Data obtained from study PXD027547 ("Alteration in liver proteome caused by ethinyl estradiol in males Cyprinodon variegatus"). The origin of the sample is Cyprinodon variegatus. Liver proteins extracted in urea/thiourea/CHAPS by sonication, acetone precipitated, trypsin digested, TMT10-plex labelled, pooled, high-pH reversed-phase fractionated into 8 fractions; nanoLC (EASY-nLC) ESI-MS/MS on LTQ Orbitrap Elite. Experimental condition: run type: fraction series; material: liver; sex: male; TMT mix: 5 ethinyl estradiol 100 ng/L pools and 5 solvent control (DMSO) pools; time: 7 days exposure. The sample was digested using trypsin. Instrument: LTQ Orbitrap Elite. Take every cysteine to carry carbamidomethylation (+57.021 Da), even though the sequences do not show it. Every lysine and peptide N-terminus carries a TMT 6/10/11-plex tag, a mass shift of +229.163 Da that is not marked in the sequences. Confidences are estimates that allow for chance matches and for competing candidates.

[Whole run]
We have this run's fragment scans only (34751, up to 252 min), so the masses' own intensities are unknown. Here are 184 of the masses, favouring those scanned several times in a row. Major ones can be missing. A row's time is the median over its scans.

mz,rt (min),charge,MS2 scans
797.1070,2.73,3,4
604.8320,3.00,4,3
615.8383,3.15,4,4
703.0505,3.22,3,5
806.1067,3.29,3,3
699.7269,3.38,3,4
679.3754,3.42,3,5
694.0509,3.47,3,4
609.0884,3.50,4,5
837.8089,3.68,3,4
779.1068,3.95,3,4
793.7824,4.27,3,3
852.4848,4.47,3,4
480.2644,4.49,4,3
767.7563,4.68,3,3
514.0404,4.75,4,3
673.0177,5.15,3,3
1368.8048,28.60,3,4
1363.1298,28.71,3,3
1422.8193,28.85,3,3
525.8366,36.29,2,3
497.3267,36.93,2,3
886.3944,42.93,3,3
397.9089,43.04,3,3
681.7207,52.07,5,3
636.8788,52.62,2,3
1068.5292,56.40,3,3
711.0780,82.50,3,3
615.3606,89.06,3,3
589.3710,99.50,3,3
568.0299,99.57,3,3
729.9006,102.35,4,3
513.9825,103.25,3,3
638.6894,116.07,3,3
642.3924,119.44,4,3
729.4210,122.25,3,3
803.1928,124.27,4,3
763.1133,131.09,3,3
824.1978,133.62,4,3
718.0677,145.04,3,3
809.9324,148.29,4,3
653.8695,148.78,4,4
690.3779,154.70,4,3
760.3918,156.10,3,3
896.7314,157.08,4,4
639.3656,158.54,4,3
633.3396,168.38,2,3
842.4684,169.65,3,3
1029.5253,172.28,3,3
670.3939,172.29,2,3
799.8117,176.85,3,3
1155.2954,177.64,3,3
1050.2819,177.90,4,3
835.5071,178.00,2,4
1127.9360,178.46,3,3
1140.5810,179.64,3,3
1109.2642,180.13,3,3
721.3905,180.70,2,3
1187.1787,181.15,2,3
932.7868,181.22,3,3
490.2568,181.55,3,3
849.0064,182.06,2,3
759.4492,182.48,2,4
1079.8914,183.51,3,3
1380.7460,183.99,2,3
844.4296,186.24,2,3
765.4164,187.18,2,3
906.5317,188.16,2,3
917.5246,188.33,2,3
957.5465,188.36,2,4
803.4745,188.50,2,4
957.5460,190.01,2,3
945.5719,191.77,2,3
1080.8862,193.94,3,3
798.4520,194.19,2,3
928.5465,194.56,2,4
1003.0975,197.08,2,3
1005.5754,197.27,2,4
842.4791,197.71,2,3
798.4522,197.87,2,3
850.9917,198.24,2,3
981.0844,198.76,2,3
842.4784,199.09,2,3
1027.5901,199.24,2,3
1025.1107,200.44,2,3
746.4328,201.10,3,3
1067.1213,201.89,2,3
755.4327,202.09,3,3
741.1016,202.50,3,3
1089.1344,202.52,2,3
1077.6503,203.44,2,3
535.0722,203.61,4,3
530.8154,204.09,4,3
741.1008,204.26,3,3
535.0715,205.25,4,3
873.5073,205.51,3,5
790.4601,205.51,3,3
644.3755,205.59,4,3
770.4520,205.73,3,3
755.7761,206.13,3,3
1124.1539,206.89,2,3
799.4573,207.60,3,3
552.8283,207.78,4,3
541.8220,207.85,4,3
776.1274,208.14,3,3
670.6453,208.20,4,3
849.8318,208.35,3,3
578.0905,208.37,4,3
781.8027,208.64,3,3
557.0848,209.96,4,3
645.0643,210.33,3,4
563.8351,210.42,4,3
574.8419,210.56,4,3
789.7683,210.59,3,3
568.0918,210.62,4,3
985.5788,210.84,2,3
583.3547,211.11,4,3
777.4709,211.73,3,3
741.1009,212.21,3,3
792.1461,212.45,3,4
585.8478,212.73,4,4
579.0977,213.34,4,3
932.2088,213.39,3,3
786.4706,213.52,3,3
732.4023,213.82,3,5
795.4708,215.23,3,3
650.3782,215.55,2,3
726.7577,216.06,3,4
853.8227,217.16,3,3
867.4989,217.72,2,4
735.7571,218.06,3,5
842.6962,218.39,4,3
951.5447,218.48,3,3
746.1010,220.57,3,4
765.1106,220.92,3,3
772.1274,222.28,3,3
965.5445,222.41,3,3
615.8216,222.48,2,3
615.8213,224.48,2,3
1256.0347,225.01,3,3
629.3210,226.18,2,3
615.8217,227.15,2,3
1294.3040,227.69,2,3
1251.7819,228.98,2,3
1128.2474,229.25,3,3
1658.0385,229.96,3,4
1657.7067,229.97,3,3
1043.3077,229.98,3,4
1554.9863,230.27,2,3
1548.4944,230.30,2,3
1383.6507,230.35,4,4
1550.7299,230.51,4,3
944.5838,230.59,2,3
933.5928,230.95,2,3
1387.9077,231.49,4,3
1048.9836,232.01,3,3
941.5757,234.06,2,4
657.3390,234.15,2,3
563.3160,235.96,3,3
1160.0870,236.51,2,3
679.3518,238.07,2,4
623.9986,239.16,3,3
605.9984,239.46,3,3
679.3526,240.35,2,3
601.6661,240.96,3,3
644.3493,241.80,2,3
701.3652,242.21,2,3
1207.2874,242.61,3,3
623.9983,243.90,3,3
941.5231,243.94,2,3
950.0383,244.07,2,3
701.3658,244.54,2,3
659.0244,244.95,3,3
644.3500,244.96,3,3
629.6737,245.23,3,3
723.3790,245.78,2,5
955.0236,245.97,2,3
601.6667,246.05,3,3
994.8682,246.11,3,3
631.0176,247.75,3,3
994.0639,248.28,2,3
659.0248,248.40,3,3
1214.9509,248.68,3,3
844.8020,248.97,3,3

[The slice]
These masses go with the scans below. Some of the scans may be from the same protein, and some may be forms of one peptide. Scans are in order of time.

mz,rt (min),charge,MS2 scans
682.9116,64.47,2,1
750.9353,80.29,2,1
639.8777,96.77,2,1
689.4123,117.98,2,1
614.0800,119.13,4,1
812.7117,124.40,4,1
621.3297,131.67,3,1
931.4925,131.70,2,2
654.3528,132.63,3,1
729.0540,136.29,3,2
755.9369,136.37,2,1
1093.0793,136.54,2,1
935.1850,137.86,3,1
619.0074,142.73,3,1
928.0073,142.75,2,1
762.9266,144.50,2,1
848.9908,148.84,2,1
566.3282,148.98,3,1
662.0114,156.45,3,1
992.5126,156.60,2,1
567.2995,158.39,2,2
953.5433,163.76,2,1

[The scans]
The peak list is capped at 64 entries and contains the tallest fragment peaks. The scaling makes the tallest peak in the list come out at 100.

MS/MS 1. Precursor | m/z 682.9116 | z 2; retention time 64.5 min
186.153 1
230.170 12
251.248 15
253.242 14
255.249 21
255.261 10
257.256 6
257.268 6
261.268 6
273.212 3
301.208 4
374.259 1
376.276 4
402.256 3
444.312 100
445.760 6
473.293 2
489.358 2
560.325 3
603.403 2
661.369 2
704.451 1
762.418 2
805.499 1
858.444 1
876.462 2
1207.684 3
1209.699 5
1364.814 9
Sequences that fit:
1. ATASTTNLK - 90%
Peak assignments: 230.170 whole tag, 273.212 a1, 301.208 b1, 374.259 a2, 376.276 y1, 402.256 b2, 473.293 b3, 489.358 y2, 560.325 b4, 603.403 y3, 661.369 b5, 704.451 y4, 762.418 b6, 805.499 y5, 876.462 b7, 1364.814 precursor

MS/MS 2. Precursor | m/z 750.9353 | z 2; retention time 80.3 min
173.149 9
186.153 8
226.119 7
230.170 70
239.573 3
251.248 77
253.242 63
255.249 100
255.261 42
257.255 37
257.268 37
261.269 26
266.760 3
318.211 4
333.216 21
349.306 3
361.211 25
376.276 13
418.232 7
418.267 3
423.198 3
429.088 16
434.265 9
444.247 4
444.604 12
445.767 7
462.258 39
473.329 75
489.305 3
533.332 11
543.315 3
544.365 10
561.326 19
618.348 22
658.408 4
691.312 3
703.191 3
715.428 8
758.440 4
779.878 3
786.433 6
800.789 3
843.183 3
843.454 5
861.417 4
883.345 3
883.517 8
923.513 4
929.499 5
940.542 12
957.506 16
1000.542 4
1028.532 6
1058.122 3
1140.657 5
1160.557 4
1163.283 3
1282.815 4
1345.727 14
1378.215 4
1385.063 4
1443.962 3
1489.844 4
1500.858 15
Sequences that fit:
1. MTVGPAGNAPK - 99%
Peak assignments: 226.119 internal-GPA, 230.170 whole tag, 333.216 a1, 361.211 b1, 376.276 y1, 434.265 a2, 444.247 b2-H2O, 462.258 b2, 473.329 y2, 533.332 a3, 543.315 b3-H2O, 544.365 y3, 561.326 b3, 618.348 b4, 658.408 y4, 715.428 y5, 758.440 a6, 786.433 b6, 843.454 b7, 883.517 y7, 923.513 y8-NH3, 940.542 y8, 957.506 b8, 1000.542 a9, 1028.532 b9, 1140.657 y10, 1500.858 precursor

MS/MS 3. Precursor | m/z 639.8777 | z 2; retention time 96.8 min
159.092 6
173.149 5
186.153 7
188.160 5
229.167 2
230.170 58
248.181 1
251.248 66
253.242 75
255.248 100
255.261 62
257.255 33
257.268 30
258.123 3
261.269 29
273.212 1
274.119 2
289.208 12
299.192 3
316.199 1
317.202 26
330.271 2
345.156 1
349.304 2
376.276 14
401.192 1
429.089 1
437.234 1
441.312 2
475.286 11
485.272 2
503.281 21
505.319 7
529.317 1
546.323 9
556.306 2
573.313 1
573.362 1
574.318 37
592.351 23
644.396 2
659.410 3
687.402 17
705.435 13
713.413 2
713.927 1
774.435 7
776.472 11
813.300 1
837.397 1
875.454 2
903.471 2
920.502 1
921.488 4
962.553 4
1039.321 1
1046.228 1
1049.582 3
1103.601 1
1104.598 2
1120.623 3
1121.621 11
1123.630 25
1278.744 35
Sequences that fit:
1. SWAISEK - 99%
Peak assignments: 159.092 immonium W, 230.170 whole tag, 289.208 a1, 317.202 b1, 376.276 y1, 475.286 a2, 485.272 b2-H2O, 503.281 b2, 505.319 y2, 546.323 a3, 556.306 b3-H2O, 574.318 b3, 592.351 y3, 659.410 a4, 687.402 b4, 705.435 y4, 774.435 b5, 776.472 y5, 903.471 b6, 962.553 y6, 1278.744 precursor

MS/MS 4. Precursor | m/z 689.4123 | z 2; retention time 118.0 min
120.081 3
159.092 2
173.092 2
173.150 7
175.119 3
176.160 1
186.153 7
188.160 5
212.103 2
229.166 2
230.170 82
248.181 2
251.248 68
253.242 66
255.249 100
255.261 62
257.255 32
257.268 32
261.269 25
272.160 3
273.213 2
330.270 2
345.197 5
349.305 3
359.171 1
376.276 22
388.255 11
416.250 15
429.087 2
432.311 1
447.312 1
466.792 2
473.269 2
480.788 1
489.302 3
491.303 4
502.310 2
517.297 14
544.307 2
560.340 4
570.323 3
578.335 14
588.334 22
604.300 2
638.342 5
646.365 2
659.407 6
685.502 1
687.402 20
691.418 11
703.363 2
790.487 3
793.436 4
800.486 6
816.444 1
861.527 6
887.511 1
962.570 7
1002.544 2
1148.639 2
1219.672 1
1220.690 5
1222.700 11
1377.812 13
Sequences that fit:
1. WTAVISDK - 99%
Peak assignments: 159.092 immonium W, 230.170 whole tag, 272.160 internal-TAV, 376.276 y1, 388.255 a1, 416.250 b1, 489.302 a2, 491.303 y2, 517.297 b2, 560.340 a3, 570.323 b3-H2O, 578.335 y3, 588.334 b3, 659.407 a4, 687.402 b4, 691.418 y4, 790.487 y5, 800.486 b5, 861.527 y6, 887.511 b6, 962.570 y7, 1002.544 b7, 1377.812 precursor

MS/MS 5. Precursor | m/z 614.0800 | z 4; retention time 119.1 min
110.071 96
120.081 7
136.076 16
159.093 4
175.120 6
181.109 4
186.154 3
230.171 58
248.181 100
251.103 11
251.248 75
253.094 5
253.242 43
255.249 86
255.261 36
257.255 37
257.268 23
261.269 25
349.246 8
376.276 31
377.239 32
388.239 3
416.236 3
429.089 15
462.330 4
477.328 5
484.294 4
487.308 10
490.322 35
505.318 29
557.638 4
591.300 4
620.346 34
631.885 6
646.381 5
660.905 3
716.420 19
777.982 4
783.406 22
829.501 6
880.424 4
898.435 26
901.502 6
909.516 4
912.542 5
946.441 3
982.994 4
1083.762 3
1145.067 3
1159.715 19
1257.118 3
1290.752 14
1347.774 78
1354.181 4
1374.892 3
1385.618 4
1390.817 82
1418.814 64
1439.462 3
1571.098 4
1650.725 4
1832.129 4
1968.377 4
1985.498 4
Sequences that fit: none found

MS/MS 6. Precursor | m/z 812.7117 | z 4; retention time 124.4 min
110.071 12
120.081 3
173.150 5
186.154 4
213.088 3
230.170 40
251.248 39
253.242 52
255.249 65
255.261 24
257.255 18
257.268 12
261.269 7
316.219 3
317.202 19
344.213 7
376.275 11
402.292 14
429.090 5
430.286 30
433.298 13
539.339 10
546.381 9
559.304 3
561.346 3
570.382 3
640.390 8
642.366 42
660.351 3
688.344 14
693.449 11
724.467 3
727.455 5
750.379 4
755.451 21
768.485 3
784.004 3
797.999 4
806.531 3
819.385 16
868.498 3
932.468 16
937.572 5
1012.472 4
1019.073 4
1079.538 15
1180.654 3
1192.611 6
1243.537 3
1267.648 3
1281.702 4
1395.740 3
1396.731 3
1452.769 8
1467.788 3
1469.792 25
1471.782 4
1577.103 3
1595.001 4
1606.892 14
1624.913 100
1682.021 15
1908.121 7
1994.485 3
Sequences that fit:
1. SKKPGVYFSPEETELDLTYK - 90%
Peak assignments: 120.081 immonium F, 230.170 whole tag, 317.202 b1, 376.275 y1, 539.339 y2, 561.346 b9 3+, 640.390 y3, 724.467 b7 2+, 797.999 b8 2+, 868.498 y5, 1595.001 b8, 1682.021 b9, 1908.121 b11

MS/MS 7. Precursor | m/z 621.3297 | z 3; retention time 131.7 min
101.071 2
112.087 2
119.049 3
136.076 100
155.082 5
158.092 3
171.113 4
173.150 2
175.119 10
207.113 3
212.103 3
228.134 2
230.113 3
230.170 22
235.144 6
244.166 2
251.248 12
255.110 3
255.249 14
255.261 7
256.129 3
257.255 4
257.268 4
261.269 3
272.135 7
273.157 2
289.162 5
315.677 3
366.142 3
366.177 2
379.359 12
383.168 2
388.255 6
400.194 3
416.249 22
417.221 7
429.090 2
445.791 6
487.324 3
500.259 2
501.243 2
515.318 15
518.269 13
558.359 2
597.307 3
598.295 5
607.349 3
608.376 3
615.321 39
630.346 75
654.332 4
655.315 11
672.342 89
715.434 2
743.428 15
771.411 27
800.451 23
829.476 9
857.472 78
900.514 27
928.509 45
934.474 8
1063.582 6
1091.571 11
Sequences that fit:
1. WVDLGGAYVGPTQNR - 99%
Peak assignments: 101.071 immonium Q, 112.087 immonium R-NH3, 136.076 immonium Y, 155.082 internal-GP, 158.092 y1-NH3, 171.113 internal-LG, 175.119 y1, 212.103 internal-TQ-H2O, 228.134 internal-LGG, 230.113 internal-TQ, 230.170 whole tag, 256.129 internal-GPT, 272.135 y2-NH3, 289.162 y2, 388.255 a1, 400.194 y3-NH3, 416.249 b1, 417.221 y3, 487.324 a2, 500.259 y4-H2O, 501.243 y4-NH3, 515.318 b2, 518.269 y4, 597.307 y5-H2O, 598.295 y5-NH3, 615.321 y5, 630.346 b3, 654.332 y6-H2O, 655.315 y6-NH3, 672.342 y6, 715.434 a4, 743.428 b4, 771.411 y7, 800.451 b5, 829.476 a6, 857.472 b6, 900.514 a7, 928.509 b7, 934.474 y8, 1063.582 a8, 1091.571 b8

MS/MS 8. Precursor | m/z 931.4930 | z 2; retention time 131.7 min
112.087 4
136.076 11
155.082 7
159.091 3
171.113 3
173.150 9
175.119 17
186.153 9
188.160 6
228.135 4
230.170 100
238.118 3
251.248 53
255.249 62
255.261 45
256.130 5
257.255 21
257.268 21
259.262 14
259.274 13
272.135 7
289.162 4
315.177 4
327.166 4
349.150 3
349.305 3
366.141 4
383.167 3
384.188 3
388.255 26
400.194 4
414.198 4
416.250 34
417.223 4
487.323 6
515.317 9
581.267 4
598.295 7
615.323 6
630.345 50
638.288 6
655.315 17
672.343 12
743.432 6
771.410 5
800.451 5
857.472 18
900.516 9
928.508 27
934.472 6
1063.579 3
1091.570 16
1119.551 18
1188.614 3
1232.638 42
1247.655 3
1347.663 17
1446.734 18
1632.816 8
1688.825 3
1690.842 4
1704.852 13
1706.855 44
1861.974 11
Same neutral mass as scan 7, in a different charge state and at about the same time. Recurring here: that scan's b8, y1, y2, y3, y5, y6, y7 and y8.
Sequences that fit:
1. WVDLGGAYVGPTQNR - 99%
Peak assignments: 112.087 immonium R-NH3, 136.076 immonium Y, 155.082 internal-GP, 159.091 immonium W, 171.113 internal-LG, 175.119 y1, 228.135 internal-LGG, 230.170 whole tag, 238.118 internal-GPT-H2O, 256.130 internal-GPT, 272.135 y2-NH3, 289.162 y2, 327.166 internal-PTQ, 349.150 internal-GGAY, 384.188 internal-GPTQ, 388.255 a1, 400.194 y3-NH3, 416.250 b1, 417.223 y3, 487.323 a2, 515.317 b2, 598.295 y5-NH3, 615.323 y5, 630.345 b3, 655.315 y6-NH3, 672.343 y6, 743.432 b4, 771.410 y7, 800.451 b5, 857.472 b6, 900.516 a7, 928.508 b7, 934.472 y8, 1063.579 a8, 1091.570 b8, 1119.551 y11, 1232.638 y12, 1247.655 b10, 1347.663 y13, 1446.734 y14, 1861.974 precursor

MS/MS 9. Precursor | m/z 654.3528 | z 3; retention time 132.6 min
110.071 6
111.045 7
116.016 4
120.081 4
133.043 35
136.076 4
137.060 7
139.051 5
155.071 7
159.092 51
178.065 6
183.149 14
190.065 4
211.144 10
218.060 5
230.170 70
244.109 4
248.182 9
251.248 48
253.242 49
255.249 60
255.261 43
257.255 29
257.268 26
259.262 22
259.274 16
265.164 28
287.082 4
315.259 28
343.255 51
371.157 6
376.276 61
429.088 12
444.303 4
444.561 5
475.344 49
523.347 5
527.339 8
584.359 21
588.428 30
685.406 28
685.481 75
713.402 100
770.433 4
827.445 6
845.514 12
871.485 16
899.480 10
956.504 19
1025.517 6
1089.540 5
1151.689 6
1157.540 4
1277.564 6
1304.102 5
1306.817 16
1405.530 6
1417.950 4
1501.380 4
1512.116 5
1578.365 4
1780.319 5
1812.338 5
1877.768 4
Sequences that fit:
1. LPSGEWGCCPLVK - 99%
Peak assignments: 133.043 immonium C(cam), 159.092 immonium W, 183.149 internal-PL-CO, 190.065 internal-GC-CO, 211.144 internal-PL, 218.060 internal-GC, 230.170 whole tag, 244.109 internal-WG, 315.259 a1, 343.255 b1, 371.157 internal-PSGE, 376.276 y1, 475.344 y2, 527.339 b3, 584.359 b4, 588.428 y3, 685.406 a5, 685.481 y4, 713.402 b5, 845.514 y5, 871.485 a6, 899.480 b6, 956.504 b7

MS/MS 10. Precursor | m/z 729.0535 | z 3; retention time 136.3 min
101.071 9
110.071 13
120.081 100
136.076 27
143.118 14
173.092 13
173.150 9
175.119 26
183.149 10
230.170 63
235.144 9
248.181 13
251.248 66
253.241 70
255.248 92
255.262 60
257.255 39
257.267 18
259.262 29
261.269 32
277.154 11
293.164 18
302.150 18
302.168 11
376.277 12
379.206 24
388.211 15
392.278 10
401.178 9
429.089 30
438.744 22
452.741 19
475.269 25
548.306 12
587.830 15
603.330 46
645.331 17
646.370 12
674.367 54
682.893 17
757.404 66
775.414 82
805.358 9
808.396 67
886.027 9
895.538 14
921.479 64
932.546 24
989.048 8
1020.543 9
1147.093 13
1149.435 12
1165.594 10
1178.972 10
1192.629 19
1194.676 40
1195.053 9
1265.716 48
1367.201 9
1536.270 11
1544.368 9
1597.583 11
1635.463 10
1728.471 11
Sequences that fit:
1. GSTQATFATAVLYVQNER - 99%
Peak assignments: 101.071 immonium Q, 120.081 immonium F, 136.076 immonium Y, 175.119 y1, 230.170 whole tag, 401.178 y3-NH3, 475.269 b3, 603.330 b4, 645.331 y5, 646.370 a5, 674.367 b5, 757.404 b6-H2O, 775.414 b6, 808.396 y6, 921.479 y7, 1020.543 y8, 1192.629 y10

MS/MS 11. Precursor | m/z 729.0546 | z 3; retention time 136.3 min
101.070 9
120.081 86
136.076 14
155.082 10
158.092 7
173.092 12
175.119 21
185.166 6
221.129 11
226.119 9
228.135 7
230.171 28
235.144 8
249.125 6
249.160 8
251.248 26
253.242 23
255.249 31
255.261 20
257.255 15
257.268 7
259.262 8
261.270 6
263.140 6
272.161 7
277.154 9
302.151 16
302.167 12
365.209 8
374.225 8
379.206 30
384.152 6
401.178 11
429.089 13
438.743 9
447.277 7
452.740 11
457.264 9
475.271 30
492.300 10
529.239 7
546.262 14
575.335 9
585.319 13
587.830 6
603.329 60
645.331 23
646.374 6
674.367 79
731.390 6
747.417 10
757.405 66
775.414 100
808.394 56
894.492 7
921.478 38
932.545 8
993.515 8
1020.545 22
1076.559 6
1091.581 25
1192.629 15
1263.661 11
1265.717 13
Same precursor as scan 10 and at about the same time. Recurring here: that scan's b5, b6, y1, y5, y6, y7, y8 and y10.
Sequences that fit:
1. GSTQATFATAVLYVQNER - 99%
Peak assignments: 101.070 immonium Q, 120.081 immonium F, 136.076 immonium Y, 155.082 internal-AT-H2O, 158.092 y1-NH3, 173.092 internal-AT, 175.119 y1, 221.129 internal-TF-CO, 228.135 internal-VQ, 230.171 whole tag, 235.144 internal-YV-CO, 249.125 internal-TF, 249.160 internal-LY-CO, 263.140 internal-YV, 272.161 internal-TAV, 277.154 internal-LY, 374.225 b2, 401.178 y3-NH3, 447.277 a3, 457.264 b3-H2O, 475.271 b3, 529.239 y4-NH3, 546.262 y4, 575.335 a4, 585.319 b4-H2O, 603.329 b4, 645.331 y5, 646.374 a5, 674.367 b5, 747.417 a6, 757.405 b6-H2O, 775.414 b6, 808.394 y6, 921.478 y7, 993.515 b8, 1020.545 y8, 1076.559 b9-H2O, 1091.581 y9, 1192.629 y10, 1263.661 y11

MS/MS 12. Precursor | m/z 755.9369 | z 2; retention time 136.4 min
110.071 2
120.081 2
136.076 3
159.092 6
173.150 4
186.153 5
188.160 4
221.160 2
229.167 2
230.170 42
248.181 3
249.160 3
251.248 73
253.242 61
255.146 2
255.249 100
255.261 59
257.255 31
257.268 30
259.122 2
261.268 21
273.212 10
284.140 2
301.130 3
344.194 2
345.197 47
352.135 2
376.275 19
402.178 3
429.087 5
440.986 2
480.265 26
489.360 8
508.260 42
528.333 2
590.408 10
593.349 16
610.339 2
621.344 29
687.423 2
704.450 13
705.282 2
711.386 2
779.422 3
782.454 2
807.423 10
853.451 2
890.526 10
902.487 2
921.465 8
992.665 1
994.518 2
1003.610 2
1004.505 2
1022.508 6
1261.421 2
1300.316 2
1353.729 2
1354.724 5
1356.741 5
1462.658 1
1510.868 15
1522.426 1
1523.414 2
Sequences that fit:
1. DYIWNTLK - 99%
Peak assignments: 136.076 immonium Y, 159.092 immonium W, 230.170 whole tag, 345.197 b1, 376.275 y1, 402.178 internal-WNT, 480.265 a2, 489.360 y2, 508.260 b2, 590.408 y3, 593.349 a3, 621.344 b3, 687.423 y4-NH3, 704.450 y4, 807.423 b4, 890.526 y5, 921.465 b5, 994.518 a6, 1003.610 y6, 1004.505 b6-H2O, 1022.508 b6, 1510.868 precursor

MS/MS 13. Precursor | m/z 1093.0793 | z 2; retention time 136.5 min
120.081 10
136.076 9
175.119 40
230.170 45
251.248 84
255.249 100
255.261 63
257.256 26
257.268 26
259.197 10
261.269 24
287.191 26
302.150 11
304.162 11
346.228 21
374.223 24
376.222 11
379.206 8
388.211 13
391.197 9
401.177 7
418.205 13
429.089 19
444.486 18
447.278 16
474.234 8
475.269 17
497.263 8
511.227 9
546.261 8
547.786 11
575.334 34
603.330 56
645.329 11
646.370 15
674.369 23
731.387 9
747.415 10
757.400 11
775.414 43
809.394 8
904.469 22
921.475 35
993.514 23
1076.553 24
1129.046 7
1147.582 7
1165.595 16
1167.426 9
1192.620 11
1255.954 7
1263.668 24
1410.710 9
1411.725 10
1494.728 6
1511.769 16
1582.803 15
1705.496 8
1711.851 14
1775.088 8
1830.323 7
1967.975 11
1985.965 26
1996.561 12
Same neutral mass as scan 11, in a different charge state and at about the same time. The peaks in common include scan 11's b6, b8, y1, y4, y5, y7, y10 and y11.
Sequences that fit:
1. GSTQATFATAVLYVQNER - 99%
Peak assignments: 120.081 immonium F, 136.076 immonium Y, 175.119 y1, 230.170 whole tag, 259.197 a1, 287.191 b1, 304.162 y2, 346.228 a2, 374.223 b2, 376.222 internal-VLY, 391.197 internal-YVQ, 401.177 y3-NH3, 418.205 y3, 447.278 a3, 475.269 b3, 546.261 y4, 575.334 a4, 603.330 b4, 645.329 y5, 646.370 a5, 674.369 b5, 747.415 a6, 757.400 b6-H2O, 775.414 b6, 904.469 b7-H2O, 921.475 y7, 993.514 b8, 1076.553 b9-H2O, 1147.582 b10-H2O, 1165.595 b10, 1192.620 y10, 1263.668 y11, 1410.710 y12, 1411.725 y12 13C, 1511.769 y13, 1582.803 y14

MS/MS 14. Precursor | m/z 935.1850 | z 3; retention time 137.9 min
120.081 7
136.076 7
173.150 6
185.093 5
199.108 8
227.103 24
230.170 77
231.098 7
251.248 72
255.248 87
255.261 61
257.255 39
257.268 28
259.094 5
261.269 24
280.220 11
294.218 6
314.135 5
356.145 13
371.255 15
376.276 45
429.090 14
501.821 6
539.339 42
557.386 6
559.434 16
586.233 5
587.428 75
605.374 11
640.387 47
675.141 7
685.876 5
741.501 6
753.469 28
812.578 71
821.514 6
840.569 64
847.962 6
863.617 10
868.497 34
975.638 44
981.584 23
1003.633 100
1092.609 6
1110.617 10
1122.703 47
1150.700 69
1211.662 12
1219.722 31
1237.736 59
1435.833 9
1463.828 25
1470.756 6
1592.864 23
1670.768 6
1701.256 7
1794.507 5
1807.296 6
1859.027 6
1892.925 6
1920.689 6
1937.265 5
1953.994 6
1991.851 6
Against scan 6, this peptide measures about 444.28 Da lighter. Recurring here: that scan's y1, y2, y3 and y5. Moved by the same mass: that scan's b8 to 1150.700 (b6 here), b9 to 1237.736 (b7 here), b11 to 1463.828 (b9 here).
Sequences that fit:
1. KPGVYFSPEETELDLTYK - 99%
Peak assignments: 120.081 immonium F, 136.076 immonium Y, 185.093 internal-SP, 199.108 internal-PE-CO, 227.103 internal-PE, 230.170 whole tag, 231.098 internal-ET, 259.094 internal-EE, 294.218 b1 2+, 314.135 internal-SPE, 356.145 internal-PEE, 371.255 b3 2+, 376.276 y1, 539.339 y2, 559.434 a1, 586.233 internal-PEETE, 587.428 b1, 640.387 y3, 741.501 b3, 753.469 y4, 812.578 a4, 840.569 b4, 868.497 y5, 975.638 a5, 981.584 y6, 1003.633 b5, 1092.609 y7-H2O, 1110.617 y7, 1122.703 a6, 1150.700 b6, 1211.662 y8, 1219.722 b7-H2O, 1237.736 b7, 1435.833 a9, 1463.828 b9, 1592.864 b10

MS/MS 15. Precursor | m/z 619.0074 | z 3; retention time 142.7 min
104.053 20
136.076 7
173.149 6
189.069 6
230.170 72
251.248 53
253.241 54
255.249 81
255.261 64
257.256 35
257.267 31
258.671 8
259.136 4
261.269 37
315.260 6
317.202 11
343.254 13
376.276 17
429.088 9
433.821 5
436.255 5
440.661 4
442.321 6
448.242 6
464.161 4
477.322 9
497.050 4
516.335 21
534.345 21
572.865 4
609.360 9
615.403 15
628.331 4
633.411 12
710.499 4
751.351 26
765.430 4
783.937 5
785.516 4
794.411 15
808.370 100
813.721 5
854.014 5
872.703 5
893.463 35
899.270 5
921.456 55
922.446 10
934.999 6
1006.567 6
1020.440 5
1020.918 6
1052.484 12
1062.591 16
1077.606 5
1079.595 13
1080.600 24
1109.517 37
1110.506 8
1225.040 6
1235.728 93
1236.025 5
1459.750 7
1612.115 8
Sequences that fit:
1. SMSTDGLMGLVGTK - 99%
Peak assignments: 104.053 immonium M, 230.170 whole tag, 258.671 y3-H2O 2+, 317.202 b1, 376.276 y1, 448.242 b2, 477.322 y2, 516.335 y3-H2O, 534.345 y3, 615.403 y4-H2O, 633.411 y4, 751.351 b5, 808.370 b6, 893.463 a7, 921.456 b7, 1052.484 b8, 1109.517 b9

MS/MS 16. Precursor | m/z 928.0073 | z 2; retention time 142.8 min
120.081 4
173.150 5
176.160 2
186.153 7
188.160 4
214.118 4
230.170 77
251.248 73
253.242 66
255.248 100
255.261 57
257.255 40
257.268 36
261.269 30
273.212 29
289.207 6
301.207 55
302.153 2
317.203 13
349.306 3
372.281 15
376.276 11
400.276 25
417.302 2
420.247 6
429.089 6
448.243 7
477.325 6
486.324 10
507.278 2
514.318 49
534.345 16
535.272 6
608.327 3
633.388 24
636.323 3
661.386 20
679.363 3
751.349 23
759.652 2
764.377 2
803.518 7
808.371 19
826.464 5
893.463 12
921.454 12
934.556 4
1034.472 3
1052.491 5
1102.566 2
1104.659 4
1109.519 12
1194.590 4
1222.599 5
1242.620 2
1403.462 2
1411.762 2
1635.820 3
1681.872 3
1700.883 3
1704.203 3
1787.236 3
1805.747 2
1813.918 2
The same neutral mass as scan 15, at another charge and at about the same time. Recurring here: scan 15's b5, b6, b7, b8, b9, y1, y2 and y3.
Sequences that fit:
1. SMSTDGLMGLVGTK - 99%
Peak assignments: 230.170 whole tag, 289.207 a1, 317.203 b1, 376.276 y1, 420.247 a2, 448.243 b2, 477.325 y2, 507.278 a3, 534.345 y3, 535.272 b3, 608.327 a4, 636.323 b4, 751.349 b5, 803.518 y6, 808.371 b6, 893.463 a7, 921.454 b7, 934.556 y7, 1052.491 b8, 1104.659 y9, 1109.519 b9, 1222.599 b10

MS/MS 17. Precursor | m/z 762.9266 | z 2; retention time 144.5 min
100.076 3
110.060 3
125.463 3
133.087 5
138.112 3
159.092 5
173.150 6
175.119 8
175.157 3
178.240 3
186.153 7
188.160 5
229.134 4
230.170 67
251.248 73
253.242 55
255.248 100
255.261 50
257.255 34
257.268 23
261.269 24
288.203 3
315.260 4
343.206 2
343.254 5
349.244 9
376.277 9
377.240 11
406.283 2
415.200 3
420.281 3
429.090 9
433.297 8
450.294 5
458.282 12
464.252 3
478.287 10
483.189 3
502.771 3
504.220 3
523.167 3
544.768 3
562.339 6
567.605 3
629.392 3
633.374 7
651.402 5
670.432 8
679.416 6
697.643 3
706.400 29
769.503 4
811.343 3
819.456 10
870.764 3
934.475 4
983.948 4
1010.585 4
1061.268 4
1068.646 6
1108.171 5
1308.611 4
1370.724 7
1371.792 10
Sequences that fit:
1. FTLDWAEGK - 98%
Peak assignments: 159.092 immonium W, 230.170 whole tag, 349.244 a1, 376.277 y1, 377.240 b1, 433.297 y2, 450.294 a2, 478.287 b2, 562.339 y3, 633.374 y4, 706.400 b4, 819.456 y5, 934.475 y6

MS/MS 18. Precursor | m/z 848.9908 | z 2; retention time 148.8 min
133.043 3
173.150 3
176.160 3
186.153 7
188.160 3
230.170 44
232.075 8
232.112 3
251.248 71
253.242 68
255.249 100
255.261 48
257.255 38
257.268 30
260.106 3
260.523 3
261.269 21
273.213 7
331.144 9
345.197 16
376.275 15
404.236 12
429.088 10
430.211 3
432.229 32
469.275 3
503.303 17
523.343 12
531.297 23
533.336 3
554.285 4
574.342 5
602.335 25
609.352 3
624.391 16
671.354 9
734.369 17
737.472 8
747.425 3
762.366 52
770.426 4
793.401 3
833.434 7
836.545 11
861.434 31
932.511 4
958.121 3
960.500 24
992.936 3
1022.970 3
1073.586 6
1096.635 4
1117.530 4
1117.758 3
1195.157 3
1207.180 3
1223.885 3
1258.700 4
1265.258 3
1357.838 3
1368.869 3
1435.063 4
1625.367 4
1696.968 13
Sequences that fit:
1. DSVACVVLTFK - 99%
Peak assignments: 133.043 immonium C(cam), 230.170 whole tag, 331.144 internal-VAC, 345.197 b1, 376.275 y1, 404.236 a2, 430.211 internal-VACV, 432.229 b2, 503.303 a3, 523.343 y2, 531.297 b3, 574.342 a4, 602.335 b4, 624.391 y3, 734.369 a5, 737.472 y4, 762.366 b5, 833.434 a6, 836.545 y5, 861.434 b6, 932.511 a7, 960.500 b7, 1073.586 b8, 1696.968 precursor

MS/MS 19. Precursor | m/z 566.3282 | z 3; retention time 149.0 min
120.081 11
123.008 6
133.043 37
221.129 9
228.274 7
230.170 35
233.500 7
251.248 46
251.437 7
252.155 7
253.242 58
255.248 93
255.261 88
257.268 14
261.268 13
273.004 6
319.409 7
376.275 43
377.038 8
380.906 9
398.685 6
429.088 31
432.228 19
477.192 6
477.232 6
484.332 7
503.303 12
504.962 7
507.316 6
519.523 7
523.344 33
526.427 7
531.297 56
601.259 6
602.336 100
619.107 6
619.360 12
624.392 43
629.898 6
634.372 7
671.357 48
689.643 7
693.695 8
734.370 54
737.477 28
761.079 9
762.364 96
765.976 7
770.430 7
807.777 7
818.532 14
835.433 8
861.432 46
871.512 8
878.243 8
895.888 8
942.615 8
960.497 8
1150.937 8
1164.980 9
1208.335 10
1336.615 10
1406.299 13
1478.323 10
Same neutral mass as scan 18, in a different charge state and at about the same time. Shared peaks include that scan's b4, b5, b6, b7, y1, y2, y3 and y4.
Sequences that fit:
1. DSVACVVLTFK - 99%
Peak assignments: 120.081 immonium F, 133.043 immonium C(cam), 230.170 whole tag, 376.275 y1, 432.228 b2, 503.303 a3, 523.344 y2, 531.297 b3, 602.336 b4, 624.392 y3, 734.370 a5, 737.477 y4, 762.364 b5, 818.532 y5-H2O, 861.432 b6, 960.497 b7

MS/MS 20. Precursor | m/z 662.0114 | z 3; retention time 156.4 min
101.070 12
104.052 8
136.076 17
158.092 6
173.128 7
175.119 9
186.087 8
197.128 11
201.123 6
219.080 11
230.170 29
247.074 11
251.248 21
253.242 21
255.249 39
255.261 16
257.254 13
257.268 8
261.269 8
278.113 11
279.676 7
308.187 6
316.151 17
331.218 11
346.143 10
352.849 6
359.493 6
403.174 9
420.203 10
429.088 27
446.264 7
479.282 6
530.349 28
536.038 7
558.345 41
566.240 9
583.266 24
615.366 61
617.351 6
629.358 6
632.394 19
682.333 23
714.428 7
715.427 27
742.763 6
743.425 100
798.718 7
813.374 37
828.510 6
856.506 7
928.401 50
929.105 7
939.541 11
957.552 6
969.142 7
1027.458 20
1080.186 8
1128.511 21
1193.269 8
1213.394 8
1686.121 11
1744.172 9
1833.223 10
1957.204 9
Sequences that fit:
1. TNIGQITVDMVYGGMR - 99%
Peak assignments: 101.070 immonium Q, 104.052 immonium M, 136.076 immonium Y, 158.092 y1-NH3, 173.128 internal-TV-CO, 175.119 y1, 186.087 internal-GQ, 201.123 internal-TV, 219.080 internal-DM-CO, 230.170 whole tag, 247.074 internal-DM, 278.113 internal-YGG, 316.151 internal-TVD, 331.218 b1, 346.143 internal-VDM, 403.174 y4-NH3, 420.203 y4, 530.349 a3, 558.345 b3, 566.240 y5-NH3, 583.266 y5, 615.366 b4, 682.333 y6, 715.427 a5, 743.425 b5, 813.374 y7, 828.510 a6, 856.506 b6, 928.401 y8, 939.541 b7-H2O, 957.552 b7, 1128.511 y10

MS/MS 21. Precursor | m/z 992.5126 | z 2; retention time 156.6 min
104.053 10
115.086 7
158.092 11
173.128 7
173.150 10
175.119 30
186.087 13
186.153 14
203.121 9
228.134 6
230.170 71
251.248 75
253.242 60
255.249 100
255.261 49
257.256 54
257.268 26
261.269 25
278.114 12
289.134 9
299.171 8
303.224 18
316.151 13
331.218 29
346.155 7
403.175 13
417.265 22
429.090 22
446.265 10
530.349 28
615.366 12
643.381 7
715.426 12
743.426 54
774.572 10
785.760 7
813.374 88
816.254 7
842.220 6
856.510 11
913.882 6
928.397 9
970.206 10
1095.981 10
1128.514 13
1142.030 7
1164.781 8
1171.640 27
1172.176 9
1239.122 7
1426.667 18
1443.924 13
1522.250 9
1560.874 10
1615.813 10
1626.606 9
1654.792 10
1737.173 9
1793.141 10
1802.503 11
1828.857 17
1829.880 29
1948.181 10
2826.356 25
Same neutral mass as scan 20, in a different charge state and at about the same time. Recurring here: scan 20's b1, b4, b5, b6, y1, y7, y8 and y10.
Sequences that fit:
1. TNIGQITVDMVYGGMR - 99%
Peak assignments: 104.053 immonium M, 158.092 y1-NH3, 175.119 y1, 230.170 whole tag, 278.114 internal-YGG, 289.134 y2-NH3, 299.171 internal-IGQ, 303.224 a1, 316.151 internal-TVD, 331.218 b1, 346.155 y3-NH3, 403.175 y4-NH3, 417.265 a2, 530.349 a3, 615.366 b4, 715.426 a5, 743.426 b5, 813.374 y7, 856.510 b6, 928.397 y8, 1128.514 y10, 1171.640 b9, 1426.667 y13

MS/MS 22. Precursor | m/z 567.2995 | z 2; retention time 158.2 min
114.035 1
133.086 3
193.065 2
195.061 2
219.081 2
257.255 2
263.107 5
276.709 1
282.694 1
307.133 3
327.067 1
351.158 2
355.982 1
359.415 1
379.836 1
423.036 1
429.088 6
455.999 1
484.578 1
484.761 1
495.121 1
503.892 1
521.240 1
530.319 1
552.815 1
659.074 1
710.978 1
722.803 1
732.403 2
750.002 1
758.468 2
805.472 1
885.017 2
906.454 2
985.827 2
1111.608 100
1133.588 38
Sequences that fit: unidentified

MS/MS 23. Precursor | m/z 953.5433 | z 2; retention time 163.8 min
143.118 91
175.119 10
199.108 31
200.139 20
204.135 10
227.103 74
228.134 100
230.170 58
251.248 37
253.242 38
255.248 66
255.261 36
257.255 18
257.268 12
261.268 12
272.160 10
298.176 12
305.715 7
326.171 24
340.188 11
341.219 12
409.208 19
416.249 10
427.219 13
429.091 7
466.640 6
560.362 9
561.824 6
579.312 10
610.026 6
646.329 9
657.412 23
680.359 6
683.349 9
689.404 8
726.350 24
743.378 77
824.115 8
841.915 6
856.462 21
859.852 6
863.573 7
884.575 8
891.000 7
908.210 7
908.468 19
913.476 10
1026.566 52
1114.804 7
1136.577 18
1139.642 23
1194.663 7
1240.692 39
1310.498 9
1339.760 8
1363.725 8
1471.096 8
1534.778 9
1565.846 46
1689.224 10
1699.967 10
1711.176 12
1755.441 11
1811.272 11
Sequences that fit:
1. WYTIDLDLPPSK - 75%
Peak assignments: 230.170 whole tag, 416.249 b1, 560.362 y3, 579.312 b2, 657.412 y4, 680.359 b3, 908.468 b5, 1136.577 b7

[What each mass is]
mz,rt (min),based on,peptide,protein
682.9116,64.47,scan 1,ATASTTNLK,Citrate synthase (A0A3Q2GG68)
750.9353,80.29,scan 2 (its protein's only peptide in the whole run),MTVGPAGNAPK,Density-regulated protein (A0A3Q2CJA7) (rests on one peptide)
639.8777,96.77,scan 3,SWAISEK,Acid ceramidase (A0A3Q2FQP6)
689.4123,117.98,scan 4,WTAVISDK,Acid ceramidase (A0A3Q2FQP6)
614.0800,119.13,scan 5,not assigned,-
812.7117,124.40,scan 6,SKKPGVYFSPEETELDLTYK,Glucose-6-phosphate 1-dehydrogenase (A0A3Q2D628)
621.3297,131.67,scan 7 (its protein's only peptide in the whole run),WVDLGGAYVGPTQNR,monoamine oxidase (A0A3Q2CV34) (rests on one peptide)
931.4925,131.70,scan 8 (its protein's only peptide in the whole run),WVDLGGAYVGPTQNR,monoamine oxidase (A0A3Q2CV34) (rests on one peptide)
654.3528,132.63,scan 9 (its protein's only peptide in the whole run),LPSGEWGCCPLVK,Granulin b (A0A3Q2DTQ9) (rests on one peptide)
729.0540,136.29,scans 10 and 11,GSTQATFATAVLYVQNER,Glucose-6-phosphate 1-dehydrogenase (A0A3Q2D628)
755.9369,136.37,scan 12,DYIWNTLK,Citrate synthase (A0A3Q2GG68)
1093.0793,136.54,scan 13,GSTQATFATAVLYVQNER,Glucose-6-phosphate 1-dehydrogenase (A0A3Q2D628)
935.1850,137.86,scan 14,KPGVYFSPEETELDLTYK,Glucose-6-phosphate 1-dehydrogenase (A0A3Q2D628)
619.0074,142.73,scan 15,SMSTDGLMGLVGTK,Citrate synthase (A0A3Q2GG68)
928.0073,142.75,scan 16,SMSTDGLMGLVGTK,Citrate synthase (A0A3Q2GG68)
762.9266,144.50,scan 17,FTLDWAEGK,NACHT domain-containing protein (A0A3Q2DM04)
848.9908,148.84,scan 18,DSVACVVLTFK,Glucose-6-phosphate 1-dehydrogenase (A0A3Q2D628)
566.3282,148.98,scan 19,DSVACVVLTFK,Glucose-6-phosphate 1-dehydrogenase (A0A3Q2D628)
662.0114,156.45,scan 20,TNIGQITVDMVYGGMR,Citrate synthase (A0A3Q2GG68)
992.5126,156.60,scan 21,TNIGQITVDMVYGGMR,Citrate synthase (A0A3Q2GG68)
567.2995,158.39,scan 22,"likely an ethoxylated polymer, one of a series with steps of C2H4O",-
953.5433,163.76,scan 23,WYTIDLDLPPSK (uncertain),"Acid ceramidase (A0A3Q2FQP6), if the peptide is right"

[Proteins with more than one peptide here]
- Scans 1, 12, 15, 16, 20 and 21: 4 peptides of Citrate synthase (A0A3Q2GG68). These scans cover residues 29-37, 61-76, 333-340 and 454-467 of its 469 residues.
- Scans 3 and 4: 2 peptides of Acid ceramidase (A0A3Q2FQP6). These scans cover residues 40-47 and 116-122 of its 334 residues. Scan 23 may belong here too.
- Scans 6, 10, 11, 13, 14, 18 and 19: 4 peptides of Glucose-6-phosphate 1-dehydrogenase (A0A3Q2D628). These scans cover residues 226-236, 329-346 and 404-423 of its 513 residues.